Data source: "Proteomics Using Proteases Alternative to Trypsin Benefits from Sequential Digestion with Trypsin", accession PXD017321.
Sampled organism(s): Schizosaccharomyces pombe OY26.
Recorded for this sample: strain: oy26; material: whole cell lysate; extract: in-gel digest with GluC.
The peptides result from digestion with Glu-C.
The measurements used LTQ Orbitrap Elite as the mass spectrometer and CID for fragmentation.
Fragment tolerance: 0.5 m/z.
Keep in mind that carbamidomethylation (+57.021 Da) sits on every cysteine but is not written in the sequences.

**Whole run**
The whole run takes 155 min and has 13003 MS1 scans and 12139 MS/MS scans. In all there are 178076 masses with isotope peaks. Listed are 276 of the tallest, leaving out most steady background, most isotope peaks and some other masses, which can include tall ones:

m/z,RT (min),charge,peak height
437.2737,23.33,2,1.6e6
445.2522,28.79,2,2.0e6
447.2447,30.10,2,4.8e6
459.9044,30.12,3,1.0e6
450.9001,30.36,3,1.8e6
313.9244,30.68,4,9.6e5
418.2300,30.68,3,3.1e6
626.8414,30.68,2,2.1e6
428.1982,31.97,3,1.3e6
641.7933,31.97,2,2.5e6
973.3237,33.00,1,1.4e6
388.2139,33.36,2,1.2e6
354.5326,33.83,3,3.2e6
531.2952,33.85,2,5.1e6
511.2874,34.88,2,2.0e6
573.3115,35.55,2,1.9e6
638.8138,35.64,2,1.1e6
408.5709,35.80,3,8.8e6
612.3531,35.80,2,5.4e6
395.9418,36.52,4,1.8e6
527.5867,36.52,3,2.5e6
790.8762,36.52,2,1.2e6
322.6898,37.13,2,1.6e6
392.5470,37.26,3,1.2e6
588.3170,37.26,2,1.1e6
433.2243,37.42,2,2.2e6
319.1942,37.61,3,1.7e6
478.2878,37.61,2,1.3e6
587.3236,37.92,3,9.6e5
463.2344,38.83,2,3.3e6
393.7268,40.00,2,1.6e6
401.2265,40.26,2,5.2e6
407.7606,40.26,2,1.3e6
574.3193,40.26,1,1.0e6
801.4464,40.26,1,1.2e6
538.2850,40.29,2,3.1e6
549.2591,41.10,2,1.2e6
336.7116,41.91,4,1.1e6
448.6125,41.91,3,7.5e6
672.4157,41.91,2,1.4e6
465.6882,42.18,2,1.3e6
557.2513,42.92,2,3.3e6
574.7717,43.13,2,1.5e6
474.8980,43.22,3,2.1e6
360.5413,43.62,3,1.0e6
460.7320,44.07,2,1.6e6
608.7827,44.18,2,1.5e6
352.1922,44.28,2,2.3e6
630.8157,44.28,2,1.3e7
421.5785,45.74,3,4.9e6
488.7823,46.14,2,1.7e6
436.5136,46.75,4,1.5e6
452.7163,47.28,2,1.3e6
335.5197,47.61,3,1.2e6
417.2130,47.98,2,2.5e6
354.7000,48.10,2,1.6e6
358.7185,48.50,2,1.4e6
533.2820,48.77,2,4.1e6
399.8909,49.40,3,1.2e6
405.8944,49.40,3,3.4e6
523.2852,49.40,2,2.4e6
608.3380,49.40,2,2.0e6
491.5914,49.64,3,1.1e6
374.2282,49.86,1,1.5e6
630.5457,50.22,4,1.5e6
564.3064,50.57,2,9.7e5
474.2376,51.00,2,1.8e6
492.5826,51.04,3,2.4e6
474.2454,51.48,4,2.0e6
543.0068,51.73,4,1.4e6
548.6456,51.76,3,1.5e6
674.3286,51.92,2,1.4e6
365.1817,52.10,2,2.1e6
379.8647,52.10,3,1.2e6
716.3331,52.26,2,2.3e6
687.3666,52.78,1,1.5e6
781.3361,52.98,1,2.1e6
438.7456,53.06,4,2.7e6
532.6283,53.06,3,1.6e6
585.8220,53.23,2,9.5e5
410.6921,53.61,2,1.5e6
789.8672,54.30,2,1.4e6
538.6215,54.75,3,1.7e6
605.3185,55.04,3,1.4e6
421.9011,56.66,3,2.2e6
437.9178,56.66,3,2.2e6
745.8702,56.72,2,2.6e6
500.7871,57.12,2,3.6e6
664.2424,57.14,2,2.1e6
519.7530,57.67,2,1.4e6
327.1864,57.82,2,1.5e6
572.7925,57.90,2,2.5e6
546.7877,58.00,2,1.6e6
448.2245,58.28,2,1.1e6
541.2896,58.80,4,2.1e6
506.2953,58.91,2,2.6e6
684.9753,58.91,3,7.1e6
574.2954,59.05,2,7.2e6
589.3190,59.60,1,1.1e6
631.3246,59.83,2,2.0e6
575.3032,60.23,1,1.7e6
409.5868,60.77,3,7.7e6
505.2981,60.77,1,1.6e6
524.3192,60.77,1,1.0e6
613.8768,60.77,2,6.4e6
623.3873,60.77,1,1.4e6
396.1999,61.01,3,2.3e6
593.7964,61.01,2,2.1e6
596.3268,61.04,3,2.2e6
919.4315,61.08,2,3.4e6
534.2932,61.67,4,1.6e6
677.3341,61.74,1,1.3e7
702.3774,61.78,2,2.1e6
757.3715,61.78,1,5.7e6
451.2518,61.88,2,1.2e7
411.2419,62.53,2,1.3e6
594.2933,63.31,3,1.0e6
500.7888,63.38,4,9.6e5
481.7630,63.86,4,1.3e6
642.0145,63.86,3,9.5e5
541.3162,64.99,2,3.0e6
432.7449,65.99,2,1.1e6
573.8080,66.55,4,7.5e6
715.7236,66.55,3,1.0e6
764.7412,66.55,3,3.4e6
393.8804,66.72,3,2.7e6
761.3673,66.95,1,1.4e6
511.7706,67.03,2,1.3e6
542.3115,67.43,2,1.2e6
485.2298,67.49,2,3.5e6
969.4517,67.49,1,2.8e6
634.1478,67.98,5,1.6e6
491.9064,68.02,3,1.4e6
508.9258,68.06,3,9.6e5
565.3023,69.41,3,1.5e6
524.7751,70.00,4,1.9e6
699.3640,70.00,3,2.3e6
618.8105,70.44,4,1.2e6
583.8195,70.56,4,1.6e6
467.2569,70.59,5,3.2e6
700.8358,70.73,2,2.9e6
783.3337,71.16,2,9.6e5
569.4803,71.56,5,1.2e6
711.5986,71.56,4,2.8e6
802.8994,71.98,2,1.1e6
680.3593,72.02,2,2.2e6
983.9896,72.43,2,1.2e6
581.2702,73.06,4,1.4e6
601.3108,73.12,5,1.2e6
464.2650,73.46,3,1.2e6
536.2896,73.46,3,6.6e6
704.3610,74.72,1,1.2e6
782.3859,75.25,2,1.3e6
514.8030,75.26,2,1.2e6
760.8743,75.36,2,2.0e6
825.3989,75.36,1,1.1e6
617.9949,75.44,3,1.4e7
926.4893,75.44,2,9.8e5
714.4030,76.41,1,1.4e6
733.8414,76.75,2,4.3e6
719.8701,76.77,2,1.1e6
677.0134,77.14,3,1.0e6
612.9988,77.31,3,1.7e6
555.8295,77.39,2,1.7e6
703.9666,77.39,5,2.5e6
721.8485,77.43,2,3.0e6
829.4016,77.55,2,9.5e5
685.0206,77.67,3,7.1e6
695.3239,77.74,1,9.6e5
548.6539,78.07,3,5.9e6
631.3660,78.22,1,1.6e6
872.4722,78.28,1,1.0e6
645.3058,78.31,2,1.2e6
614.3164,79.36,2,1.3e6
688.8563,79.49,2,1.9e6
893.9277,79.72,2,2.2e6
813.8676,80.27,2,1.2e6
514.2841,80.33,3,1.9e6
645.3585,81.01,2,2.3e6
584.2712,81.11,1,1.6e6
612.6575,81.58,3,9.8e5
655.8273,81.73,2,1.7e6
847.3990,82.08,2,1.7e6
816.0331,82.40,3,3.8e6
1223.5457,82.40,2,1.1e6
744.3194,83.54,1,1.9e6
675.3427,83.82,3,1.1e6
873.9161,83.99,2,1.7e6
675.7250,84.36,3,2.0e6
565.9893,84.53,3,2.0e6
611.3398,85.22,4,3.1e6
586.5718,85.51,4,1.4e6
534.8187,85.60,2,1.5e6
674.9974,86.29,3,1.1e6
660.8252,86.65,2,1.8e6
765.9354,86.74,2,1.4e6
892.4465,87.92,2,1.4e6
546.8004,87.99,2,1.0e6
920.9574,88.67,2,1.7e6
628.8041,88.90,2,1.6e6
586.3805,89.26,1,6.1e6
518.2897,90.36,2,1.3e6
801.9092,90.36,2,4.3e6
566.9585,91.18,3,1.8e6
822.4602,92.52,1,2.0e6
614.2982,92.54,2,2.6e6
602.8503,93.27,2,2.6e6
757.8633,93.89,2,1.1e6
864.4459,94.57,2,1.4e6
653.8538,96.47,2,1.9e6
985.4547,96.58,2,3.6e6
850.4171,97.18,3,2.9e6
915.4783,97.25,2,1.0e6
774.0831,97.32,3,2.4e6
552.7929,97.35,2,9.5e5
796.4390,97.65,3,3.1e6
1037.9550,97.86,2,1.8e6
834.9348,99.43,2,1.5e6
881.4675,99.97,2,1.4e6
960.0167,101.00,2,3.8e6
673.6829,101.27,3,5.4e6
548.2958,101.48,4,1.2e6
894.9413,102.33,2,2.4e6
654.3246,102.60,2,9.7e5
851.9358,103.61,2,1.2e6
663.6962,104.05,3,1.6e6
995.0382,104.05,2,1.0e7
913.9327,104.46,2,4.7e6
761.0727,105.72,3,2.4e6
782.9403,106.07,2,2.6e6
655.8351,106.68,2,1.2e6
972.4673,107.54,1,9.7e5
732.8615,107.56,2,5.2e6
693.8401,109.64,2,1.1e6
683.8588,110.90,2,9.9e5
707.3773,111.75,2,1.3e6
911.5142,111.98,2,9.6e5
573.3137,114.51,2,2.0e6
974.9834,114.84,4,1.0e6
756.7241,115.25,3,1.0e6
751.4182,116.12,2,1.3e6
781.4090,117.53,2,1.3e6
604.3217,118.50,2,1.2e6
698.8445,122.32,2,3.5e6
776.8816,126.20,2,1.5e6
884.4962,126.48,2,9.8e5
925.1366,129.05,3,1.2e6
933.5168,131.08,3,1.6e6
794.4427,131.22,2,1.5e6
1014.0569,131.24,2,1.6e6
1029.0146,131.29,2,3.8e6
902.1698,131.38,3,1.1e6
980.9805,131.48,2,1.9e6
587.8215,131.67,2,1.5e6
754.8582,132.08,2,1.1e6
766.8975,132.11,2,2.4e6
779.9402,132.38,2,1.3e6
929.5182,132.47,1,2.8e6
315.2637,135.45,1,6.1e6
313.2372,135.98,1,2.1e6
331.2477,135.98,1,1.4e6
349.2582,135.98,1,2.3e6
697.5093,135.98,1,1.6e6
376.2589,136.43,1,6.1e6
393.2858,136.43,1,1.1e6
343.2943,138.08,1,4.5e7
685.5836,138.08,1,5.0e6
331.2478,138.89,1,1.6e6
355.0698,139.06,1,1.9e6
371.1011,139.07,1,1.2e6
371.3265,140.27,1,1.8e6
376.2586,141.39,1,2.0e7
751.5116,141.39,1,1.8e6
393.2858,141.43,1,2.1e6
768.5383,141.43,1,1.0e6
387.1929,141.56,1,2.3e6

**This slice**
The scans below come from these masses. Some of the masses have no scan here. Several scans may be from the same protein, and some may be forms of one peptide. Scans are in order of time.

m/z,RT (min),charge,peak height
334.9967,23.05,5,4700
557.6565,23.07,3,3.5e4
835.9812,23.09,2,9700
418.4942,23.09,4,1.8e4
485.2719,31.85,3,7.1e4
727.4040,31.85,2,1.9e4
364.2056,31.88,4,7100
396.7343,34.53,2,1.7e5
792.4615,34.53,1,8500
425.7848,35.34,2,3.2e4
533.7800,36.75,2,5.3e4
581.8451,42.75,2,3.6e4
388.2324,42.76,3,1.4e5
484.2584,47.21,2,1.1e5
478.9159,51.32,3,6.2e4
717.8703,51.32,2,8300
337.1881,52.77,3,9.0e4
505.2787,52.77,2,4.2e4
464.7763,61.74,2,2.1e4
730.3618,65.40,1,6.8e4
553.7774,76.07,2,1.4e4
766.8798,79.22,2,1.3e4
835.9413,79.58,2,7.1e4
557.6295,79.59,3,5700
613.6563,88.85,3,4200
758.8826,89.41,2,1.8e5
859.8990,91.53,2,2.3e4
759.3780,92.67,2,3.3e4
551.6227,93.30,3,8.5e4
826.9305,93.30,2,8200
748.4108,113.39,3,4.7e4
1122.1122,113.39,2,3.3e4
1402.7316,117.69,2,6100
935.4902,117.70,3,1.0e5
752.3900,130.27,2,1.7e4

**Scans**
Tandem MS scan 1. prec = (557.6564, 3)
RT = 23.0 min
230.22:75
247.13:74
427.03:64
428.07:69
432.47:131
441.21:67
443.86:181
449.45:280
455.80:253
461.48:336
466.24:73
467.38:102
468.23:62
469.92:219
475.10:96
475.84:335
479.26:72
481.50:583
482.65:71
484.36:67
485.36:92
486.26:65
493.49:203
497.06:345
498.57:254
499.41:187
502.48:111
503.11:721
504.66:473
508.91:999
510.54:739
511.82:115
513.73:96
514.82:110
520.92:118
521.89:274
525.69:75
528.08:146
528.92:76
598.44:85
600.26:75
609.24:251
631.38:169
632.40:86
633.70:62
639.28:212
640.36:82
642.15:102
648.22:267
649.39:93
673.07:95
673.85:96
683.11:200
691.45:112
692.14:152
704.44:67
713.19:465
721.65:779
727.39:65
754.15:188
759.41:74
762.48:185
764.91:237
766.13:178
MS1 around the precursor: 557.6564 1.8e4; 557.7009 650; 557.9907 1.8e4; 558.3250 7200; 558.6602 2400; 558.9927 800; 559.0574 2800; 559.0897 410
Labelled peaks:
230.22 b3
247.13 y2
475.84 b13+++
481.50 y12+++
503.11 y4
508.91 b14+++
510.54 y13+++
520.92 b10++
609.24 y10++
631.38 y5
632.40 y5 iso1
673.07 y11++
713.19 b13++
721.65 y12++
759.41 y6
762.48 b14++
764.91 y13++
Rank 1: AASPKKNNTKKQKVE
ID confidence: very high, 99%

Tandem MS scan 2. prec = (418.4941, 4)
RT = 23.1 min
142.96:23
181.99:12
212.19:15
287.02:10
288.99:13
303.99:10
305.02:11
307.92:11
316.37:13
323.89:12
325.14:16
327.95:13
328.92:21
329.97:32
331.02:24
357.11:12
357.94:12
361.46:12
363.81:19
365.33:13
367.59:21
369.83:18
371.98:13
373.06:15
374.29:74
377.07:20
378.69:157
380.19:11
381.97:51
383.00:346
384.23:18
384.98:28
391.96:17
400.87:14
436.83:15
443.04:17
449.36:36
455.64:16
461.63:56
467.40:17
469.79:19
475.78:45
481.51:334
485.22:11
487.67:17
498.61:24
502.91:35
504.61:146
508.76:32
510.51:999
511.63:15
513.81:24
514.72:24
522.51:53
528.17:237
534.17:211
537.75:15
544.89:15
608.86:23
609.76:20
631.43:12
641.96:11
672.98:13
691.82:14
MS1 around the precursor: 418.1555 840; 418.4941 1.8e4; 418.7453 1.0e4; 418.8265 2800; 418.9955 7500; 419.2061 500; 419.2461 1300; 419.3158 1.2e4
The same neutral mass as scan 1, in a different charge state and at about the same time. The peaks in common include that scan's y10++, y12+++ and y13+++.
Labelled peaks:
142.96 b2
481.51 y12+++
510.51 y13+++
528.17 y14-H2O+++
534.17 y14+++
608.86 y10++
Rank 1: AASPKKNNTKKQKVE
ID confidence: very high, 99%

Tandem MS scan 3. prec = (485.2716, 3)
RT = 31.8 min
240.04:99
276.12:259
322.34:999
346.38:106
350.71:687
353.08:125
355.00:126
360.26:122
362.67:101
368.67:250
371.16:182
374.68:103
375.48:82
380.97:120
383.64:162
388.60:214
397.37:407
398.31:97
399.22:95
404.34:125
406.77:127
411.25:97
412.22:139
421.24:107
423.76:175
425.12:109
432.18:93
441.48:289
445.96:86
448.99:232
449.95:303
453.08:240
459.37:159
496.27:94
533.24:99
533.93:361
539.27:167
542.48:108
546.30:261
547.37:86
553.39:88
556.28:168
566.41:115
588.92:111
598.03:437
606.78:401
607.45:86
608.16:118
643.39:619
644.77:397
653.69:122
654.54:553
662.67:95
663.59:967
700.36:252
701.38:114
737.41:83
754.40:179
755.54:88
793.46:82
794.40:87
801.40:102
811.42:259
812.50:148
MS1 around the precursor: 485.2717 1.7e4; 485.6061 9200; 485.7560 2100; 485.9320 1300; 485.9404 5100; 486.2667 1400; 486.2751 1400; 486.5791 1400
Labelled peaks:
276.12 y2
322.34 y6++
350.71 y7++
371.16 b3
397.37 b8-H2O++
404.34 y3
449.95 y9++
539.27 b5-NH3
542.48 y11++
546.30 y5
547.37 y5 iso1
556.28 b5
606.78 y12++
643.39 y6
663.59 y13++
700.36 y7
701.38 y7 iso1
754.40 b7
755.54 b7 iso1
801.40 y8
811.42 b8
812.50 b8 iso1
Rank 1: KLEQGPTGPAAKKE
ID confidence: very high, 99%

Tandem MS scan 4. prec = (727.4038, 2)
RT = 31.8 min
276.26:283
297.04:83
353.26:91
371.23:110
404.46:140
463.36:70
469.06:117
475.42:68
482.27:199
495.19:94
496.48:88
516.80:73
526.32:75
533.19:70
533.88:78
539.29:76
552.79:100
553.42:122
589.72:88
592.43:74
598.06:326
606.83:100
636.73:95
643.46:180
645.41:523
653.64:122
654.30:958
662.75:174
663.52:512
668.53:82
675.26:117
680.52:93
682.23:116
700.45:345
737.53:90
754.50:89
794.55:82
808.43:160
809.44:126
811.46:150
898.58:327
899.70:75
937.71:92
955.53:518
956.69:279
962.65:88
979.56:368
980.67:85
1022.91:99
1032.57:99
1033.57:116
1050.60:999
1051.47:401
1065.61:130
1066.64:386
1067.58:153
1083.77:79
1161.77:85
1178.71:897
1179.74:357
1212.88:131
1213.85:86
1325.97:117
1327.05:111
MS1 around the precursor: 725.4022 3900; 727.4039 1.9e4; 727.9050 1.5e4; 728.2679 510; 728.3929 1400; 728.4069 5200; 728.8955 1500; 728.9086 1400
Same neutral mass as scan 3, in a different charge state and at about the same time. The peaks in common include that scan's b3, b7, b8, y2, y6, y7, y12++ and y13++.
Labelled peaks:
276.26 y2
353.26 b3-H2O
371.23 b3
475.42 y4
482.27 b4-NH3
516.80 b11-H2O++
533.19 y11-H2O++
539.29 b5-NH3
606.83 y12++
643.46 y6
663.52 y13++
700.45 y7
737.53 b7-NH3
754.50 b7
794.55 b8-NH3
811.46 b8
898.58 y9
899.70 y9 iso1
955.53 y10
956.69 y10 iso1
979.56 b10
980.67 b10 iso1
1032.57 b11-H2O
1033.57 b11-NH3
1050.60 b11
1051.47 b11 iso1
1065.61 y11-H2O
1066.64 y11-NH3
1067.58 y11-NH3 iso1
1083.77 y11
1161.77 b12-NH3
1178.71 b12
1179.74 b12 iso1
Rank 1: KLEQGPTGPAAKKE
ID confidence: very high, 99%

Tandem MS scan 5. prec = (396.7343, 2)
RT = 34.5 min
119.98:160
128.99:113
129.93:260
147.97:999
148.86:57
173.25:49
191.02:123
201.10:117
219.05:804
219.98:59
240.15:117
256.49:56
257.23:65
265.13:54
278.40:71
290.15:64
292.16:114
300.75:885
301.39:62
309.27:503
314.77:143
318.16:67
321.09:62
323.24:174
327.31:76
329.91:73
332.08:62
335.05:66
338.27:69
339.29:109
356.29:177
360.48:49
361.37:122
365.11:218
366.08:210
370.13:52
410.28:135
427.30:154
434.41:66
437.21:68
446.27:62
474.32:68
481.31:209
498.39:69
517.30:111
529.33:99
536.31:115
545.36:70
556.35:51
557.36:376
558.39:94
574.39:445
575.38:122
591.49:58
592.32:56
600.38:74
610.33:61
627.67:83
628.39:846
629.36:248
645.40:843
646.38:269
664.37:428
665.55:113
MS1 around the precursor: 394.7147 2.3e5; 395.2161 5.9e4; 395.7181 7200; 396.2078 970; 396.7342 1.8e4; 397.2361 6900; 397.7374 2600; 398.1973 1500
Labelled peaks:
119.98 imm. F
147.97 y1
201.10 y2-H2O
219.05 y2
240.15 b2-NH3
257.23 b2
338.27 b3-H2O
339.29 b3-NH3
356.29 b3
410.28 b4-NH3
427.30 b4
437.21 y4
536.31 y5
556.35 b5-H2O
557.36 b5-NH3
558.39 b5-NH3 iso1
574.39 b5
575.38 b5 iso1
628.39 b6-NH3
629.36 b6-NH3 iso1
645.40 b6
664.37 y6
665.55 y6 iso1
Rank 1: KKVAFAE
ID confidence: very high, 99%

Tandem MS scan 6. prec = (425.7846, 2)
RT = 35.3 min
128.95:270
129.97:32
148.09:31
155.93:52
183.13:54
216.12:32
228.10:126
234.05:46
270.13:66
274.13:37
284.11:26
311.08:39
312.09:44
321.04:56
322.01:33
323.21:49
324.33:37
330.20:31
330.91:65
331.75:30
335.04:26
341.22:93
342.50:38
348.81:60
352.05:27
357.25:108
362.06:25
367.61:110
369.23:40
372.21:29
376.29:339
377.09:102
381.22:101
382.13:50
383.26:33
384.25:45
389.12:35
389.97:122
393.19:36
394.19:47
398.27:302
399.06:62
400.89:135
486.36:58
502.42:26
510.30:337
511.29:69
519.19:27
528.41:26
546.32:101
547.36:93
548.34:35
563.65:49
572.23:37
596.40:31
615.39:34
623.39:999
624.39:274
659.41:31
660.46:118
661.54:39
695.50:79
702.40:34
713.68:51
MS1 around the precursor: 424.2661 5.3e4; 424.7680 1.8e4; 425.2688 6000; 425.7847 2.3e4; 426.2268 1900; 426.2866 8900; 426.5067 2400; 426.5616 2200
Labelled peaks:
228.10 b2
323.21 b3-H2O
341.22 b3
376.29 y6++
393.19 y3-H2O
394.19 y3-NH3
510.30 y4
511.29 y4 iso1
596.40 b5
623.39 y5
624.39 y5 iso1
695.50 b6
Rank 1: VKLVRVH
ID confidence: very high, 99%

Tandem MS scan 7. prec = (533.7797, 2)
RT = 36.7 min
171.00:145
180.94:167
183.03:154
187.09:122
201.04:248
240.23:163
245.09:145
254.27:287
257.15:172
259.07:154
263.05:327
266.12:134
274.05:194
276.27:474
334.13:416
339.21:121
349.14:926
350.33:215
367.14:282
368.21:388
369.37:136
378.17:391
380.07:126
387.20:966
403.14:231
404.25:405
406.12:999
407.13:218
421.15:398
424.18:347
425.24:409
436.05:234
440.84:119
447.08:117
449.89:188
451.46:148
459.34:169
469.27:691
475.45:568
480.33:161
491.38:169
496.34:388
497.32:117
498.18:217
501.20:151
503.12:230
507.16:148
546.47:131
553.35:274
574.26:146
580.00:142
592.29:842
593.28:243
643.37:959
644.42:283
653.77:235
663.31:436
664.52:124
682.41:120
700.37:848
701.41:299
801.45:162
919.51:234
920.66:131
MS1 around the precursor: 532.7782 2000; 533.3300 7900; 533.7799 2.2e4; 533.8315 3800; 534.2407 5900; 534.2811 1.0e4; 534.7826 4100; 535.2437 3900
Against scan 3, the neutral mass is about 387.25 Da lighter. The peaks in common include that scan's y2, y3, y5, y6, y7, y8 and y9++. Shifted by that mass: that scan's b7 to 367.14 (b4 here), b8 to 424.18 (b5 here).
Labelled peaks:
266.12 b3
276.27 y2
339.21 a4
349.14 b4-H2O
350.33 b4-H2O iso1
367.14 b4
404.25 y3
424.18 b5
449.89 y9++
475.45 y4
546.47 y5
574.26 b7-H2O
592.29 b7
593.28 b7 iso1
643.37 y6
644.42 y6 iso1
663.31 b8
682.41 y7-H2O
700.37 y7
701.41 y7 iso1
801.45 y8
919.51 b10
920.66 b10 iso1
Rank 1: (-17.03)-QGPTGPAAKKE
ID confidence: very high, 99%

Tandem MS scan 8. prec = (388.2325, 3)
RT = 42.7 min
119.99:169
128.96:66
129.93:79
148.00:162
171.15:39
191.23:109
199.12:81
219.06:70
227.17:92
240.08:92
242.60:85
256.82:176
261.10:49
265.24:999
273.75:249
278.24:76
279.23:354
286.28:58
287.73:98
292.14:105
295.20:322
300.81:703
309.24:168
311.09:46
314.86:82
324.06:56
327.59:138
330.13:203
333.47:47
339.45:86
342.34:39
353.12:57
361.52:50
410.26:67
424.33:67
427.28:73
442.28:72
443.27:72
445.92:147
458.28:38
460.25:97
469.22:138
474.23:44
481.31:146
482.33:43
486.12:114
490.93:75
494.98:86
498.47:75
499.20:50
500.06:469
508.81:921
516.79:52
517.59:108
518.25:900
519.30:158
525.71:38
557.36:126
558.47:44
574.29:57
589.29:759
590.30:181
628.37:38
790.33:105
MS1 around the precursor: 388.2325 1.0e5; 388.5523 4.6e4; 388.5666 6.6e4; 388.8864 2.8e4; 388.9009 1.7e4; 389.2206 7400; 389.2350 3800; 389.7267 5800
Relative to scan 5, the neutral mass is about 370.22 Da heavier. Recurring here: that scan's b4, b5 and y1. Moved by the same mass: scan 5's y2 to 589.29 (y5 here).
Labelled peaks:
119.99 imm. F
129.93 y1-H2O
148.00 y1
240.08 b2-NH3
261.10 y2
287.73 b5++
295.20 y5++
410.26 b4-NH3
427.28 b4
508.81 b9++
518.25 y4
519.30 y4 iso1
574.29 b5
589.29 y5
590.30 y5 iso1
Rank 1: KKVAFAEKLE
ID confidence: very high, 99%

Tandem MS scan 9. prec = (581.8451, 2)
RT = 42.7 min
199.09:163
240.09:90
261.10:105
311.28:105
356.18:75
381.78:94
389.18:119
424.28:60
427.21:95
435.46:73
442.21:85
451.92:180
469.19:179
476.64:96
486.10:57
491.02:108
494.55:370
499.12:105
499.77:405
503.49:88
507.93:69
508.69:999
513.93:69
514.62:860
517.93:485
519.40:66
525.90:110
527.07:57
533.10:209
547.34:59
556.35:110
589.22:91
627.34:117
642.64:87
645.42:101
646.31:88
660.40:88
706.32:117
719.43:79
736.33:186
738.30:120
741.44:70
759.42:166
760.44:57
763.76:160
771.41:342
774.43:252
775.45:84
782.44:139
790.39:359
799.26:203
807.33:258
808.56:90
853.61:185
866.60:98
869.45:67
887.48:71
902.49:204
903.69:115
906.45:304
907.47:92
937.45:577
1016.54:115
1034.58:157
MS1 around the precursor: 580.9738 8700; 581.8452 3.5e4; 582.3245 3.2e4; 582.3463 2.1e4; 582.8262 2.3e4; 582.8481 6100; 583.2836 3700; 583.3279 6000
The same neutral mass as scan 8, at another charge and at about the same time. Shared peaks include scan 8's b4, y2 and y5.
Labelled peaks:
240.09 b2-NH3
261.10 y2
356.18 b3
389.18 y3
427.21 b4
451.92 b8++
517.93 y9++
556.35 b5-H2O
589.22 y5
627.34 b6-H2O
645.42 b6
719.43 y6-NH3
736.33 y6
774.43 b7
775.45 b7 iso1
790.39 y7-NH3
807.33 y7
902.49 b8
906.45 y8
907.47 y8 iso1
1016.54 y9-H2O
1034.58 y9
Rank 1: KKVAFAEKLE
ID confidence: very high, 99%

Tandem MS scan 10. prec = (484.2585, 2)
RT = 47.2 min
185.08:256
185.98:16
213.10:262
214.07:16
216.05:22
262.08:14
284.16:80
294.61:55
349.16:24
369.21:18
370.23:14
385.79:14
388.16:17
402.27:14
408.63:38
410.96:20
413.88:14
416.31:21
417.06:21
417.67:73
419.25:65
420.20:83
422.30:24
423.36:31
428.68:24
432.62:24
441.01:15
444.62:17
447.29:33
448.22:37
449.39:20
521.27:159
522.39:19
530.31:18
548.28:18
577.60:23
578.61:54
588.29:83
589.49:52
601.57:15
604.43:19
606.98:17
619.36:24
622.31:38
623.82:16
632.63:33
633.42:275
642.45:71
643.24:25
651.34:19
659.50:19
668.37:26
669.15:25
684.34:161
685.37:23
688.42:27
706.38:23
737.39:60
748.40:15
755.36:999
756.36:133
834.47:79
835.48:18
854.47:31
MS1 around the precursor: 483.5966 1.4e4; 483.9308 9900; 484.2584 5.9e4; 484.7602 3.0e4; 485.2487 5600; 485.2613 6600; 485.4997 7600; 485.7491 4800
Labelled peaks:
185.08 a2
213.10 b2
284.16 b3
349.16 y3
420.20 y4
447.29 b4
521.27 y5
522.39 y5 iso1
619.36 b6
684.34 y6
685.37 y6 iso1
688.42 b7-H2O
706.38 b7
737.39 y7-H2O
755.36 y7
756.36 y7 iso1
834.47 b8
835.48 b8 iso1
854.47 y8
Rank 1: LVAYTASKD
ID confidence: high, 90%

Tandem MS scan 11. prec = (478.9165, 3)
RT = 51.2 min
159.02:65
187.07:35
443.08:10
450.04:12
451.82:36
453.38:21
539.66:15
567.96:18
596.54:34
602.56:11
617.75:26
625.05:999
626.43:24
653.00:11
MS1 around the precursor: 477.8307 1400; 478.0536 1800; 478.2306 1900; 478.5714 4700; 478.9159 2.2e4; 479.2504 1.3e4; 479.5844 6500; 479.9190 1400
Labelled peaks:
159.02 a2
187.07 b2
596.54 y11++
625.05 y12++
Rank 1: SVGGGFIGQEKARE
ID confidence: high, 90%

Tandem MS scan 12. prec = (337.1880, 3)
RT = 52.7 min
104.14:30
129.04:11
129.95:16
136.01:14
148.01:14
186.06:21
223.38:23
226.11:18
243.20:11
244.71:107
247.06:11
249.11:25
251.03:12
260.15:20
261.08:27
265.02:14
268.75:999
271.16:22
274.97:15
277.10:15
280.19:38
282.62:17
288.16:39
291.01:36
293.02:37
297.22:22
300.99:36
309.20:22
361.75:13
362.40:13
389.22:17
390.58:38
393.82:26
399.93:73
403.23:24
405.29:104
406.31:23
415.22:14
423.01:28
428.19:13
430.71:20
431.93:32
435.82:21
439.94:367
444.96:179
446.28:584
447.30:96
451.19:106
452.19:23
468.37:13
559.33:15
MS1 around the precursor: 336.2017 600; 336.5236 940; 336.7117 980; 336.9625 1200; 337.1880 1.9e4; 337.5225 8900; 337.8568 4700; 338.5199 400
Labelled peaks:
244.71 b6-H2O+++
260.15 a2
261.08 y2
280.19 y5++
288.16 b2
439.94 y7++
446.28 y4
447.30 y4 iso1
451.19 b3
452.19 b3 iso1
Rank 1: MRYIGKLE
ID confidence: very high, 99%

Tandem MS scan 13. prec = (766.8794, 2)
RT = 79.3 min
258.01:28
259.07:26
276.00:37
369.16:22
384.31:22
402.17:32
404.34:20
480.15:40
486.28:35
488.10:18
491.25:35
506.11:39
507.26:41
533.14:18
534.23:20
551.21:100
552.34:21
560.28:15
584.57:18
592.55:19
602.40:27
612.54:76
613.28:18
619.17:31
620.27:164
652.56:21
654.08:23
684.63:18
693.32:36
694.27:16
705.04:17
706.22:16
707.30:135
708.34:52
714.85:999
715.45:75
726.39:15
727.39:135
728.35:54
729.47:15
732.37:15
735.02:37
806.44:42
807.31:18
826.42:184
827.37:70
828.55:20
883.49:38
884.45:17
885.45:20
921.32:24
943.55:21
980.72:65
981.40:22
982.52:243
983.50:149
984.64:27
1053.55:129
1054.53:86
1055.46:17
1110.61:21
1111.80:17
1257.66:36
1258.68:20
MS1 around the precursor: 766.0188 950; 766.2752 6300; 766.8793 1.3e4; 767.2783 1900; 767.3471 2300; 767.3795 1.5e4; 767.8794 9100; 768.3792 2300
Labelled peaks:
258.01 y2-H2O
276.00 y2
369.16 b3
480.15 y4
551.21 y5
552.34 y5 iso1
620.27 b12-H2O++
707.30 y7
708.34 y7 iso1
727.39 b6
728.35 b6 iso1
806.44 y8
807.31 y8 iso1
826.42 b7
827.37 b7 iso1
883.49 b8
884.45 b8 iso1
921.32 y9
982.52 b9
983.50 b9 iso1
1053.55 b10
1054.53 b10 iso1
1110.61 b11
1111.80 b11 iso1
1257.66 b12
1258.68 b12 iso1
Rank 1: VIRGWDVGVAGM(+15.99)QE
ID confidence: very high, 99%

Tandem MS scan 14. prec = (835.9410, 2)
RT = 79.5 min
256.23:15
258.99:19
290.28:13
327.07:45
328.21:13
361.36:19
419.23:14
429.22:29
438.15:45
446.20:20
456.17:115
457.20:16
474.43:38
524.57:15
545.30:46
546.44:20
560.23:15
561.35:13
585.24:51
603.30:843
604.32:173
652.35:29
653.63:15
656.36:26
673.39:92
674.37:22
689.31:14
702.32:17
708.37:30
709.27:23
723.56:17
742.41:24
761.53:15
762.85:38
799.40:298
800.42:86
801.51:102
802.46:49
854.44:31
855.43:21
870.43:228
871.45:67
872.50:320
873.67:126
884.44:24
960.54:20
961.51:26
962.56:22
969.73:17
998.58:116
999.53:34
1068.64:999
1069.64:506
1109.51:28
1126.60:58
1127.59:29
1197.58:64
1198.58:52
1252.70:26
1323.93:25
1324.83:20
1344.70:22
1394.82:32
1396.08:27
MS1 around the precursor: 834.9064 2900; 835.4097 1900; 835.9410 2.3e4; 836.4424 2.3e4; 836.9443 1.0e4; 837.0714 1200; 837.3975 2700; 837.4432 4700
Labelled peaks:
256.23 b3
327.07 b4
419.23 y4
446.20 a5
456.17 b5-H2O
457.20 b5-H2O iso1
474.43 b5
545.30 b6
546.44 b6 iso1
585.24 y6-H2O
603.30 y6
604.32 y6 iso1
656.36 b7-NH3
673.39 b7
674.37 b7 iso1
702.32 y7
708.37 y14++
799.40 y8
801.51 b8
802.46 b8 iso1
854.44 b9-H2O
870.43 y9
871.45 y9 iso1
872.50 b9
873.67 b9 iso1
998.58 y10
999.53 y10 iso1
1068.64 b11
1069.64 b11 iso1
1109.51 y11-NH3
1126.60 y11
1127.59 y11 iso1
1197.58 y12
1198.58 y12 iso1
1252.70 b13
1344.70 y13
1394.82 b15
Rank 1: ALAAFAQKAPVPSAAEE
ID confidence: very high, 99%

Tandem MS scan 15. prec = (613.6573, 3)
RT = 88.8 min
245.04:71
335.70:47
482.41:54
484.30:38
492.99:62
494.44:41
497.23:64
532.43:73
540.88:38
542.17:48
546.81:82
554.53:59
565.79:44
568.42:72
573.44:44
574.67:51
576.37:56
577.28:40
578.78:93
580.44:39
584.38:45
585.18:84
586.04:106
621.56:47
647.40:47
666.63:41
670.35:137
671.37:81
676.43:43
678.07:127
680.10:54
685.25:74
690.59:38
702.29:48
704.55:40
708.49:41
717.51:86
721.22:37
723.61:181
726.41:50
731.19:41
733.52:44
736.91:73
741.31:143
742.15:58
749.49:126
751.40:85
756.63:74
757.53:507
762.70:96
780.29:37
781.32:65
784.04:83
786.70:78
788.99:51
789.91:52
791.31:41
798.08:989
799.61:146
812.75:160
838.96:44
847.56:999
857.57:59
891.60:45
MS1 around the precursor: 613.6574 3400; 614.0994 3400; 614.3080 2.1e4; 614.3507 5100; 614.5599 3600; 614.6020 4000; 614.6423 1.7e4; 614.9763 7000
Labelled peaks:
245.04 y2
573.44 y5
670.35 y6
741.31 b13++
798.08 b14++
812.75 y14++
891.60 b8
Rank 1: SQSLKSFLYDPSKLPE
ID confidence: low, 40%
Other candidates: something unlisted (low, 60%)

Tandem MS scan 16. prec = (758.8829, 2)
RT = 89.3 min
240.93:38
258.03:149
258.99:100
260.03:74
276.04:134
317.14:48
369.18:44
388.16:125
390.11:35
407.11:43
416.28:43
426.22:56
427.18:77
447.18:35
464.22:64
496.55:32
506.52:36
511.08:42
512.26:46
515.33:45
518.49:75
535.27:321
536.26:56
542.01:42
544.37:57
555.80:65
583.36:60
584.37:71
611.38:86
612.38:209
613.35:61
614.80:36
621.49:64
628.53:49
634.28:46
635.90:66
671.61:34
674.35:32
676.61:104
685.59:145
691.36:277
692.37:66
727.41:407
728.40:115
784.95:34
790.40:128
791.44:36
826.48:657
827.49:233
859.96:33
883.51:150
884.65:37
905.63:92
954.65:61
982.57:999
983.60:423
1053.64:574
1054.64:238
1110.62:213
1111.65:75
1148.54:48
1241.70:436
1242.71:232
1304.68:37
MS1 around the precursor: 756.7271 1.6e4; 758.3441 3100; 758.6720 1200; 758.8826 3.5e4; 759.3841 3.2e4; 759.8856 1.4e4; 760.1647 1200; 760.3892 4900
Against scan 13, the neutral mass is about 15.99 Da lighter. The peaks in common include that scan's b3, b6, b7, b8, b9, b10, b11 and y2. Moved by the same mass: that scan's b12 to 1241.70, y4 to 464.22, y5 to 535.27, y7 to 691.36, y8 to 790.40.
Labelled peaks:
276.04 y2
369.18 b3
390.11 y3-NH3
407.11 y3
426.22 b4
447.18 y4-NH3
464.22 y4
535.27 y5
536.26 y5 iso1
584.37 a5
612.38 b5
613.35 b5 iso1
634.28 y6
674.35 y7-NH3
685.59 b13++
691.36 y7
692.37 y7 iso1
727.41 b6
728.40 b6 iso1
790.40 y8
791.44 y8 iso1
826.48 b7
827.49 b7 iso1
883.51 b8
884.65 b8 iso1
954.65 a9
982.57 b9
983.60 b9 iso1
1053.64 b10
1054.64 b10 iso1
1110.62 b11
1111.65 b11 iso1
1148.54 y11
1241.70 b12
1242.71 b12 iso1
1304.68 y12
Rank 1: VIRGWDVGVAGMQE
ID confidence: very high, 99%

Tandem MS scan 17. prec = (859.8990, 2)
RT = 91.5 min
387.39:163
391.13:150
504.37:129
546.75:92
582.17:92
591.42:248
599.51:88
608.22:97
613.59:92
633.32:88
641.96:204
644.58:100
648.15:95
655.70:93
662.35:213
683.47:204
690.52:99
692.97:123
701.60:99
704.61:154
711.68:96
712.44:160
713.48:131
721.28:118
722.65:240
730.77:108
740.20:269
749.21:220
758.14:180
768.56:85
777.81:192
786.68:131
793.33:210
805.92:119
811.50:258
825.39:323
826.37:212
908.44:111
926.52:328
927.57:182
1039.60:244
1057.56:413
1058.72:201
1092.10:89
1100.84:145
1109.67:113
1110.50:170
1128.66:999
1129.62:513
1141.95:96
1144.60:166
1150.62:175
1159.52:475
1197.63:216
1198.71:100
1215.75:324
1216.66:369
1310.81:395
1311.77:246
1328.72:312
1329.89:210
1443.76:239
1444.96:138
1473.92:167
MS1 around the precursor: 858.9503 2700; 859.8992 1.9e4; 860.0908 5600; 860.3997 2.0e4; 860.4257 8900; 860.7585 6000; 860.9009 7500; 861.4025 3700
Labelled peaks:
391.13 y4
504.37 y5
591.42 y6
662.35 y7
712.44 b7
793.33 y8
825.39 b8
826.37 b8 iso1
908.44 b9-H2O
926.52 b9
927.57 b9 iso1
1039.60 b10-H2O
1057.56 b10
1058.72 b10 iso1
1110.50 b11-H2O
1128.66 b11
1129.62 b11 iso1
1144.60 y11
1197.63 b12-H2O
1198.71 b12-H2O iso1
1215.75 b12
1328.72 b13
1329.89 b13 iso1
1443.76 b14
Rank 1: STDASIHLTMASIDAGE
ID confidence: very high, 99%

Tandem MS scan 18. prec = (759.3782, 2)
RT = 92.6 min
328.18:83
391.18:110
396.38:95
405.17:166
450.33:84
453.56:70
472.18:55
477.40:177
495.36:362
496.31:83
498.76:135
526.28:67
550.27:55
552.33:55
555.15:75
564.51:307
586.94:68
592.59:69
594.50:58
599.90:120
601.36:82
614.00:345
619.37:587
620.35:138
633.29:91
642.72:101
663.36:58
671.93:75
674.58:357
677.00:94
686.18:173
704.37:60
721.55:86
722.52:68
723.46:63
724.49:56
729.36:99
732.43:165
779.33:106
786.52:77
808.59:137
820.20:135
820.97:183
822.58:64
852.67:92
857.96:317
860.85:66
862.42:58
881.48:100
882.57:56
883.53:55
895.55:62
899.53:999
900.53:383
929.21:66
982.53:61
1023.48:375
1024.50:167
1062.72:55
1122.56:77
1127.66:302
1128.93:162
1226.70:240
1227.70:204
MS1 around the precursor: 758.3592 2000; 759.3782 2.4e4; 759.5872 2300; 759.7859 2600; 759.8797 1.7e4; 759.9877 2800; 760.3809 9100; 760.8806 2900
Labelled peaks:
391.18 y4
396.38 b4
450.33 b8++
477.40 b5-H2O
495.36 b5
496.31 b5 iso1
564.51 b10++ or a6
601.36 y6-H2O
614.00 b11++
619.37 y6
620.35 y6 iso1
674.58 y12++
721.55 b7-H2O
779.33 y7
881.48 b8-H2O
899.53 b8
900.53 b8 iso1
1023.48 y9
1024.50 y9 iso1
1122.56 y10
1127.66 b10
1226.70 b11
1227.70 b11 iso1
Rank 1: LGPKVPFCPMVGSE
ID confidence: very high, 99%

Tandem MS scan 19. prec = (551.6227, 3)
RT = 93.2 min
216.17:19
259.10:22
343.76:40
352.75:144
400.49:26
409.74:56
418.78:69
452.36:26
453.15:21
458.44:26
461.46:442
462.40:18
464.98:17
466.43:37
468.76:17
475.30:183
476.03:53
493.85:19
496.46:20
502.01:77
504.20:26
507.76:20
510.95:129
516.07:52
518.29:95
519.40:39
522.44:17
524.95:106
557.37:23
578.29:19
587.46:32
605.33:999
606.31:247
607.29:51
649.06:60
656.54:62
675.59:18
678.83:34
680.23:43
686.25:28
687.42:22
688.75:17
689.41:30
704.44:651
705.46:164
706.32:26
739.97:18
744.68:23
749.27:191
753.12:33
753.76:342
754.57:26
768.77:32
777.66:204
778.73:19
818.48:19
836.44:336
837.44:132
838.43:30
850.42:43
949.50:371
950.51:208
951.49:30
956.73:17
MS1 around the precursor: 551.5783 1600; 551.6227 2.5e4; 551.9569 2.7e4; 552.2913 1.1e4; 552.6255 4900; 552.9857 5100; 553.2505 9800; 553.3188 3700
Labelled peaks:
259.10 y2-H2O
352.75 y6++
418.78 b7++
475.30 b8++
518.29 y4
519.40 y4 iso1
524.95 b9++
605.33 y5
606.31 y5 iso1
704.44 y6
705.46 y6 iso1
749.27 y12++
753.76 b13++
777.66 y13++
836.44 b7
837.44 b7 iso1
949.50 b8
950.51 b8 iso1
Rank 1: VGWKYSDIVSKLEE
ID confidence: very high, 99%

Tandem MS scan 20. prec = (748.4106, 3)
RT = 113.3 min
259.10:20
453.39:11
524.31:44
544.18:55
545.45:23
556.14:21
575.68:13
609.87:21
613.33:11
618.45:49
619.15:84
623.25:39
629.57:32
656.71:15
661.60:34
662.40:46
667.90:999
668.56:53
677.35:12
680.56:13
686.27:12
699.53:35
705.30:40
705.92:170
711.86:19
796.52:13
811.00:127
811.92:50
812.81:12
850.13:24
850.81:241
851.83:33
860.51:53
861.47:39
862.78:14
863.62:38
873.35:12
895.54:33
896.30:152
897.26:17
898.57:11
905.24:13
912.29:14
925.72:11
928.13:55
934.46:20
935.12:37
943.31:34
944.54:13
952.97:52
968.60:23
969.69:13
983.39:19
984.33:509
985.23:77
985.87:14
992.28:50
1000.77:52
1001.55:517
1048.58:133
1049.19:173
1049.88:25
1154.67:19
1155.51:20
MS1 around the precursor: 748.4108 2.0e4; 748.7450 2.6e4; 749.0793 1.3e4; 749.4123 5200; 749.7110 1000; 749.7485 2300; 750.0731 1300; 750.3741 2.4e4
Labelled peaks:
259.10 y2-H2O
524.31 b5
544.18 y5
623.25 b6
667.90 y19+++
811.00 y15++
850.81 b16++
860.51 y16++
896.30 y17++
968.60 b9-H2O
969.69 b9-H2O iso1
984.33 b19++
1001.55 y19++
1048.58 b20++ or y20-H2O++
Rank 1: (+42.01)-SLPIAVYSLSVKGKDVPAVEE
ID confidence: very high, 99%

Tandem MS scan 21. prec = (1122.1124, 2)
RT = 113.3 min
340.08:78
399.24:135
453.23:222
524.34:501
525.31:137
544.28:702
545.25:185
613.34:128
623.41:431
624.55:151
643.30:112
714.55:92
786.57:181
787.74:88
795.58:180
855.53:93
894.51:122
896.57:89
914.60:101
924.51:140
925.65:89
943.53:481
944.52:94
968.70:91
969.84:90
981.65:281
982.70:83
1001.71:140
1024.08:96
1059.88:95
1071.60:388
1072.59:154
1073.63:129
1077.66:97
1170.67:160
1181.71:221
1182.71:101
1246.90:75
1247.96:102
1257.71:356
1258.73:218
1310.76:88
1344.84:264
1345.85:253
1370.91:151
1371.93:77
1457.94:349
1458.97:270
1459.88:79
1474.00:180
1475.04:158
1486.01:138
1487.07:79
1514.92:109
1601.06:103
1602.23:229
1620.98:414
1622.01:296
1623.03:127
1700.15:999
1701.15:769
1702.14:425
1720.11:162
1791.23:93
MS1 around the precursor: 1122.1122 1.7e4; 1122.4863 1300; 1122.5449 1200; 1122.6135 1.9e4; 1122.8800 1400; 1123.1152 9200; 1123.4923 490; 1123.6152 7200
The same neutral mass as scan 20, at another charge and at about the same time. Recurring here: scan 20's b5, b6 and y5.
Labelled peaks:
340.08 b3
453.23 b4
524.34 b5
525.31 b5 iso1
544.28 y5
545.25 y5 iso1
623.41 b6
624.55 b6 iso1
643.30 y6
786.57 b7
787.74 b7 iso1
855.53 b8-H2O
943.53 y9
944.52 y9 iso1
968.70 b9-H2O
1071.60 y10
1072.59 y10 iso1
1170.67 y11
1257.71 y12
1258.73 y12 iso1
1370.91 y13
1371.93 y13 iso1
1457.94 y14
1458.97 y14 iso1
1486.01 b14
1487.07 b14 iso1
1601.06 b15
1620.98 y15
1622.01 y15 iso1
1700.15 b16
1701.15 b16 iso1
1720.11 y16
1791.23 y17
Rank 1: (+42.01)-SLPIAVYSLSVKGKDVPAVEE
ID confidence: very high, 99%

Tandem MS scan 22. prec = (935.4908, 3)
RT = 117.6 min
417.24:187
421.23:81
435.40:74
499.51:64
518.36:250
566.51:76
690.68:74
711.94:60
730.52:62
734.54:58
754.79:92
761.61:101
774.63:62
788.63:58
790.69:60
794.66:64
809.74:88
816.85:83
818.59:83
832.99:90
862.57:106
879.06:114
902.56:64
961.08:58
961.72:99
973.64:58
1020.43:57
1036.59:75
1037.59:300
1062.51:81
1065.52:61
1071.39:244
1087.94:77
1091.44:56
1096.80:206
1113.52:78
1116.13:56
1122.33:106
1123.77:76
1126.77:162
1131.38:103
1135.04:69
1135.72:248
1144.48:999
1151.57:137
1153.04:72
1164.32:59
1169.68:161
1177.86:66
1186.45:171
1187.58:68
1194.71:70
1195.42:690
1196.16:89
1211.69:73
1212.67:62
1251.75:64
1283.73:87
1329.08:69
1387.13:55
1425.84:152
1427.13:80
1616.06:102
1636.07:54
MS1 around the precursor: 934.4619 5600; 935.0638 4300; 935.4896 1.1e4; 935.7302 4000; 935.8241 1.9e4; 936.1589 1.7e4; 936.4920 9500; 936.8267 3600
Labelled peaks:
417.24 y4
518.36 y5
690.68 b12++
734.54 b6
754.79 b13++
809.74 b14-H2O++
818.59 b14++
862.57 b7
1087.94 b19++
1144.48 b20++
1151.57 y11-H2O
1169.68 y11
1194.71 b21++
1425.84 y13
1636.07 b14
Rank 1: FVLCTLKPGSLYQQPLNLTITPGDE
ID confidence: high, 90%

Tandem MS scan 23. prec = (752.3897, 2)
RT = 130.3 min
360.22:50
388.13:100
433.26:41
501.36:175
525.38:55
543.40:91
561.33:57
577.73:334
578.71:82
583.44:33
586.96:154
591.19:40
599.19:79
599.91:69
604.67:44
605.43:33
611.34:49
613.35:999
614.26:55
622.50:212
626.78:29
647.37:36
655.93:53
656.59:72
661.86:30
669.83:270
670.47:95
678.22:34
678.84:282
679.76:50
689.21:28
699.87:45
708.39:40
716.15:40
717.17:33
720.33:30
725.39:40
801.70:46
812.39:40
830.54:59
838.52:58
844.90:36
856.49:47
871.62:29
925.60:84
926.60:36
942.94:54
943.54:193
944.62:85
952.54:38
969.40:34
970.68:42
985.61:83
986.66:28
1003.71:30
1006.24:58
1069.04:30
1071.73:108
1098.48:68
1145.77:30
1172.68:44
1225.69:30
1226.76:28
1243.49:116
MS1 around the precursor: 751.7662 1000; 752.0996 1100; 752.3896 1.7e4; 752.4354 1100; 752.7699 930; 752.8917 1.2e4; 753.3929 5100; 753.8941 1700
Labelled peaks:
360.22 a3
388.13 b3
433.26 y4
501.36 b4
543.40 y5-H2O
561.33 y5
586.96 b10++
613.35 b11-H2O++
622.50 b11++
678.84 b12++
725.39 b6-H2O
812.39 b7-H2O
830.54 b7
871.62 y8-H2O
925.60 b8-H2O
943.54 b8
944.62 b8 iso1
985.61 y9-H2O
1003.71 y9
1071.73 b9
1172.68 b10
1225.69 b11-H2O
1243.49 b11
Rank 1: (+42.01)-MDVLNKSIQTALE
ID confidence: very high, 99%

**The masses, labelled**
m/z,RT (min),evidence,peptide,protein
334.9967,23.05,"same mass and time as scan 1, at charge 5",AASPKKNNTKKQKVE,fkbp39
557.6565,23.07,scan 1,AASPKKNNTKKQKVE,fkbp39
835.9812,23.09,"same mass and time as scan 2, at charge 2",AASPKKNNTKKQKVE,fkbp39
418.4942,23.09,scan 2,AASPKKNNTKKQKVE,fkbp39
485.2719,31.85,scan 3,KLEQGPTGPAAKKE,fkbp39
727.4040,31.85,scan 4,KLEQGPTGPAAKKE,fkbp39
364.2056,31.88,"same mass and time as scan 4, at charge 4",KLEQGPTGPAAKKE,fkbp39
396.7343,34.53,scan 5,KKVAFAE,fkbp39
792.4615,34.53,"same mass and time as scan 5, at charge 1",KKVAFAE,fkbp39
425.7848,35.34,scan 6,VKLVRVH,fkbp39
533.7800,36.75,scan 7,(-17.03)-QGPTGPAAKKE,fkbp39
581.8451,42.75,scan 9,KKVAFAEKLE,fkbp39
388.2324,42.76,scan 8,KKVAFAEKLE,fkbp39
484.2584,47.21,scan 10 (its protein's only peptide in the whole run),LVAYTASKD,gpd3 (rests on one peptide)
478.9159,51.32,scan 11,SVGGGFIGQEKARE,rvb1
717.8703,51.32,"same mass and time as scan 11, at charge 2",SVGGGFIGQEKARE,rvb1
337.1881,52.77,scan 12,MRYIGKLE,fkbp39
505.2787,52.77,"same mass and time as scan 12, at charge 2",MRYIGKLE,fkbp39
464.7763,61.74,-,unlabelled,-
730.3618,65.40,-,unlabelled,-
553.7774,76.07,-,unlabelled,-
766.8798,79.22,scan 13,VIRGWDVGVAGM(+15.99)QE,fkbp39
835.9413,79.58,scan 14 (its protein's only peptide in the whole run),ALAAFAQKAPVPSAAEE,seb1 (rests on one peptide)
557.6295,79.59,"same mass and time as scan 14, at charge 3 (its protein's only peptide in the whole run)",ALAAFAQKAPVPSAAEE,seb1 (rests on one peptide)
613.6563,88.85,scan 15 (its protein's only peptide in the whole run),SQSLKSFLYDPSKLPE (only a guess),"urg3, if the peptide is right (rests on one peptide)"
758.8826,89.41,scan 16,VIRGWDVGVAGMQE,fkbp39
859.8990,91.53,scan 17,STDASIHLTMASIDAGE,fkbp39
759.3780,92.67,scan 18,LGPKVPFCPMVGSE,rvb1
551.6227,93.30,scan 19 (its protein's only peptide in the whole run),VGWKYSDIVSKLEE,rpl1602 (rests on one peptide)
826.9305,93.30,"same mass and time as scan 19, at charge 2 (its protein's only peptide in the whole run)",VGWKYSDIVSKLEE,rpl1602 (rests on one peptide)
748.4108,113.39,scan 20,(+42.01)-SLPIAVYSLSVKGKDVPAVEE,fkbp39
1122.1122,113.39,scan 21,(+42.01)-SLPIAVYSLSVKGKDVPAVEE,fkbp39
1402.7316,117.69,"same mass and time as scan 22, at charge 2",FVLCTLKPGSLYQQPLNLTITPGDE,fkbp39
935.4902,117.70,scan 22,FVLCTLKPGSLYQQPLNLTITPGDE,fkbp39
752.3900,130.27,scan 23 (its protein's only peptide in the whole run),(+42.01)-MDVLNKSIQTALE,SPAC18B11.06 (rests on one peptide)

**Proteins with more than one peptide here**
- Scans 1, 2, 3, 4, 5, 6, 7, 8, 9, 12, 13, 16, 17, 20, 21 and 22: 11 peptides of FK506-binding protein 39 kDa (fkbp39, O74191). These scans cover residues 2-39, 80-104, 197-211, 218-238, 280-287, 310-323 and 355-361 of its 361 residues.
- Scans 11 and 18: 2 peptides of RuvB-like helicase 1 (rvb1, Q9C0X6). These scans cover residues 35-48 and 88-101 of its 456 residues.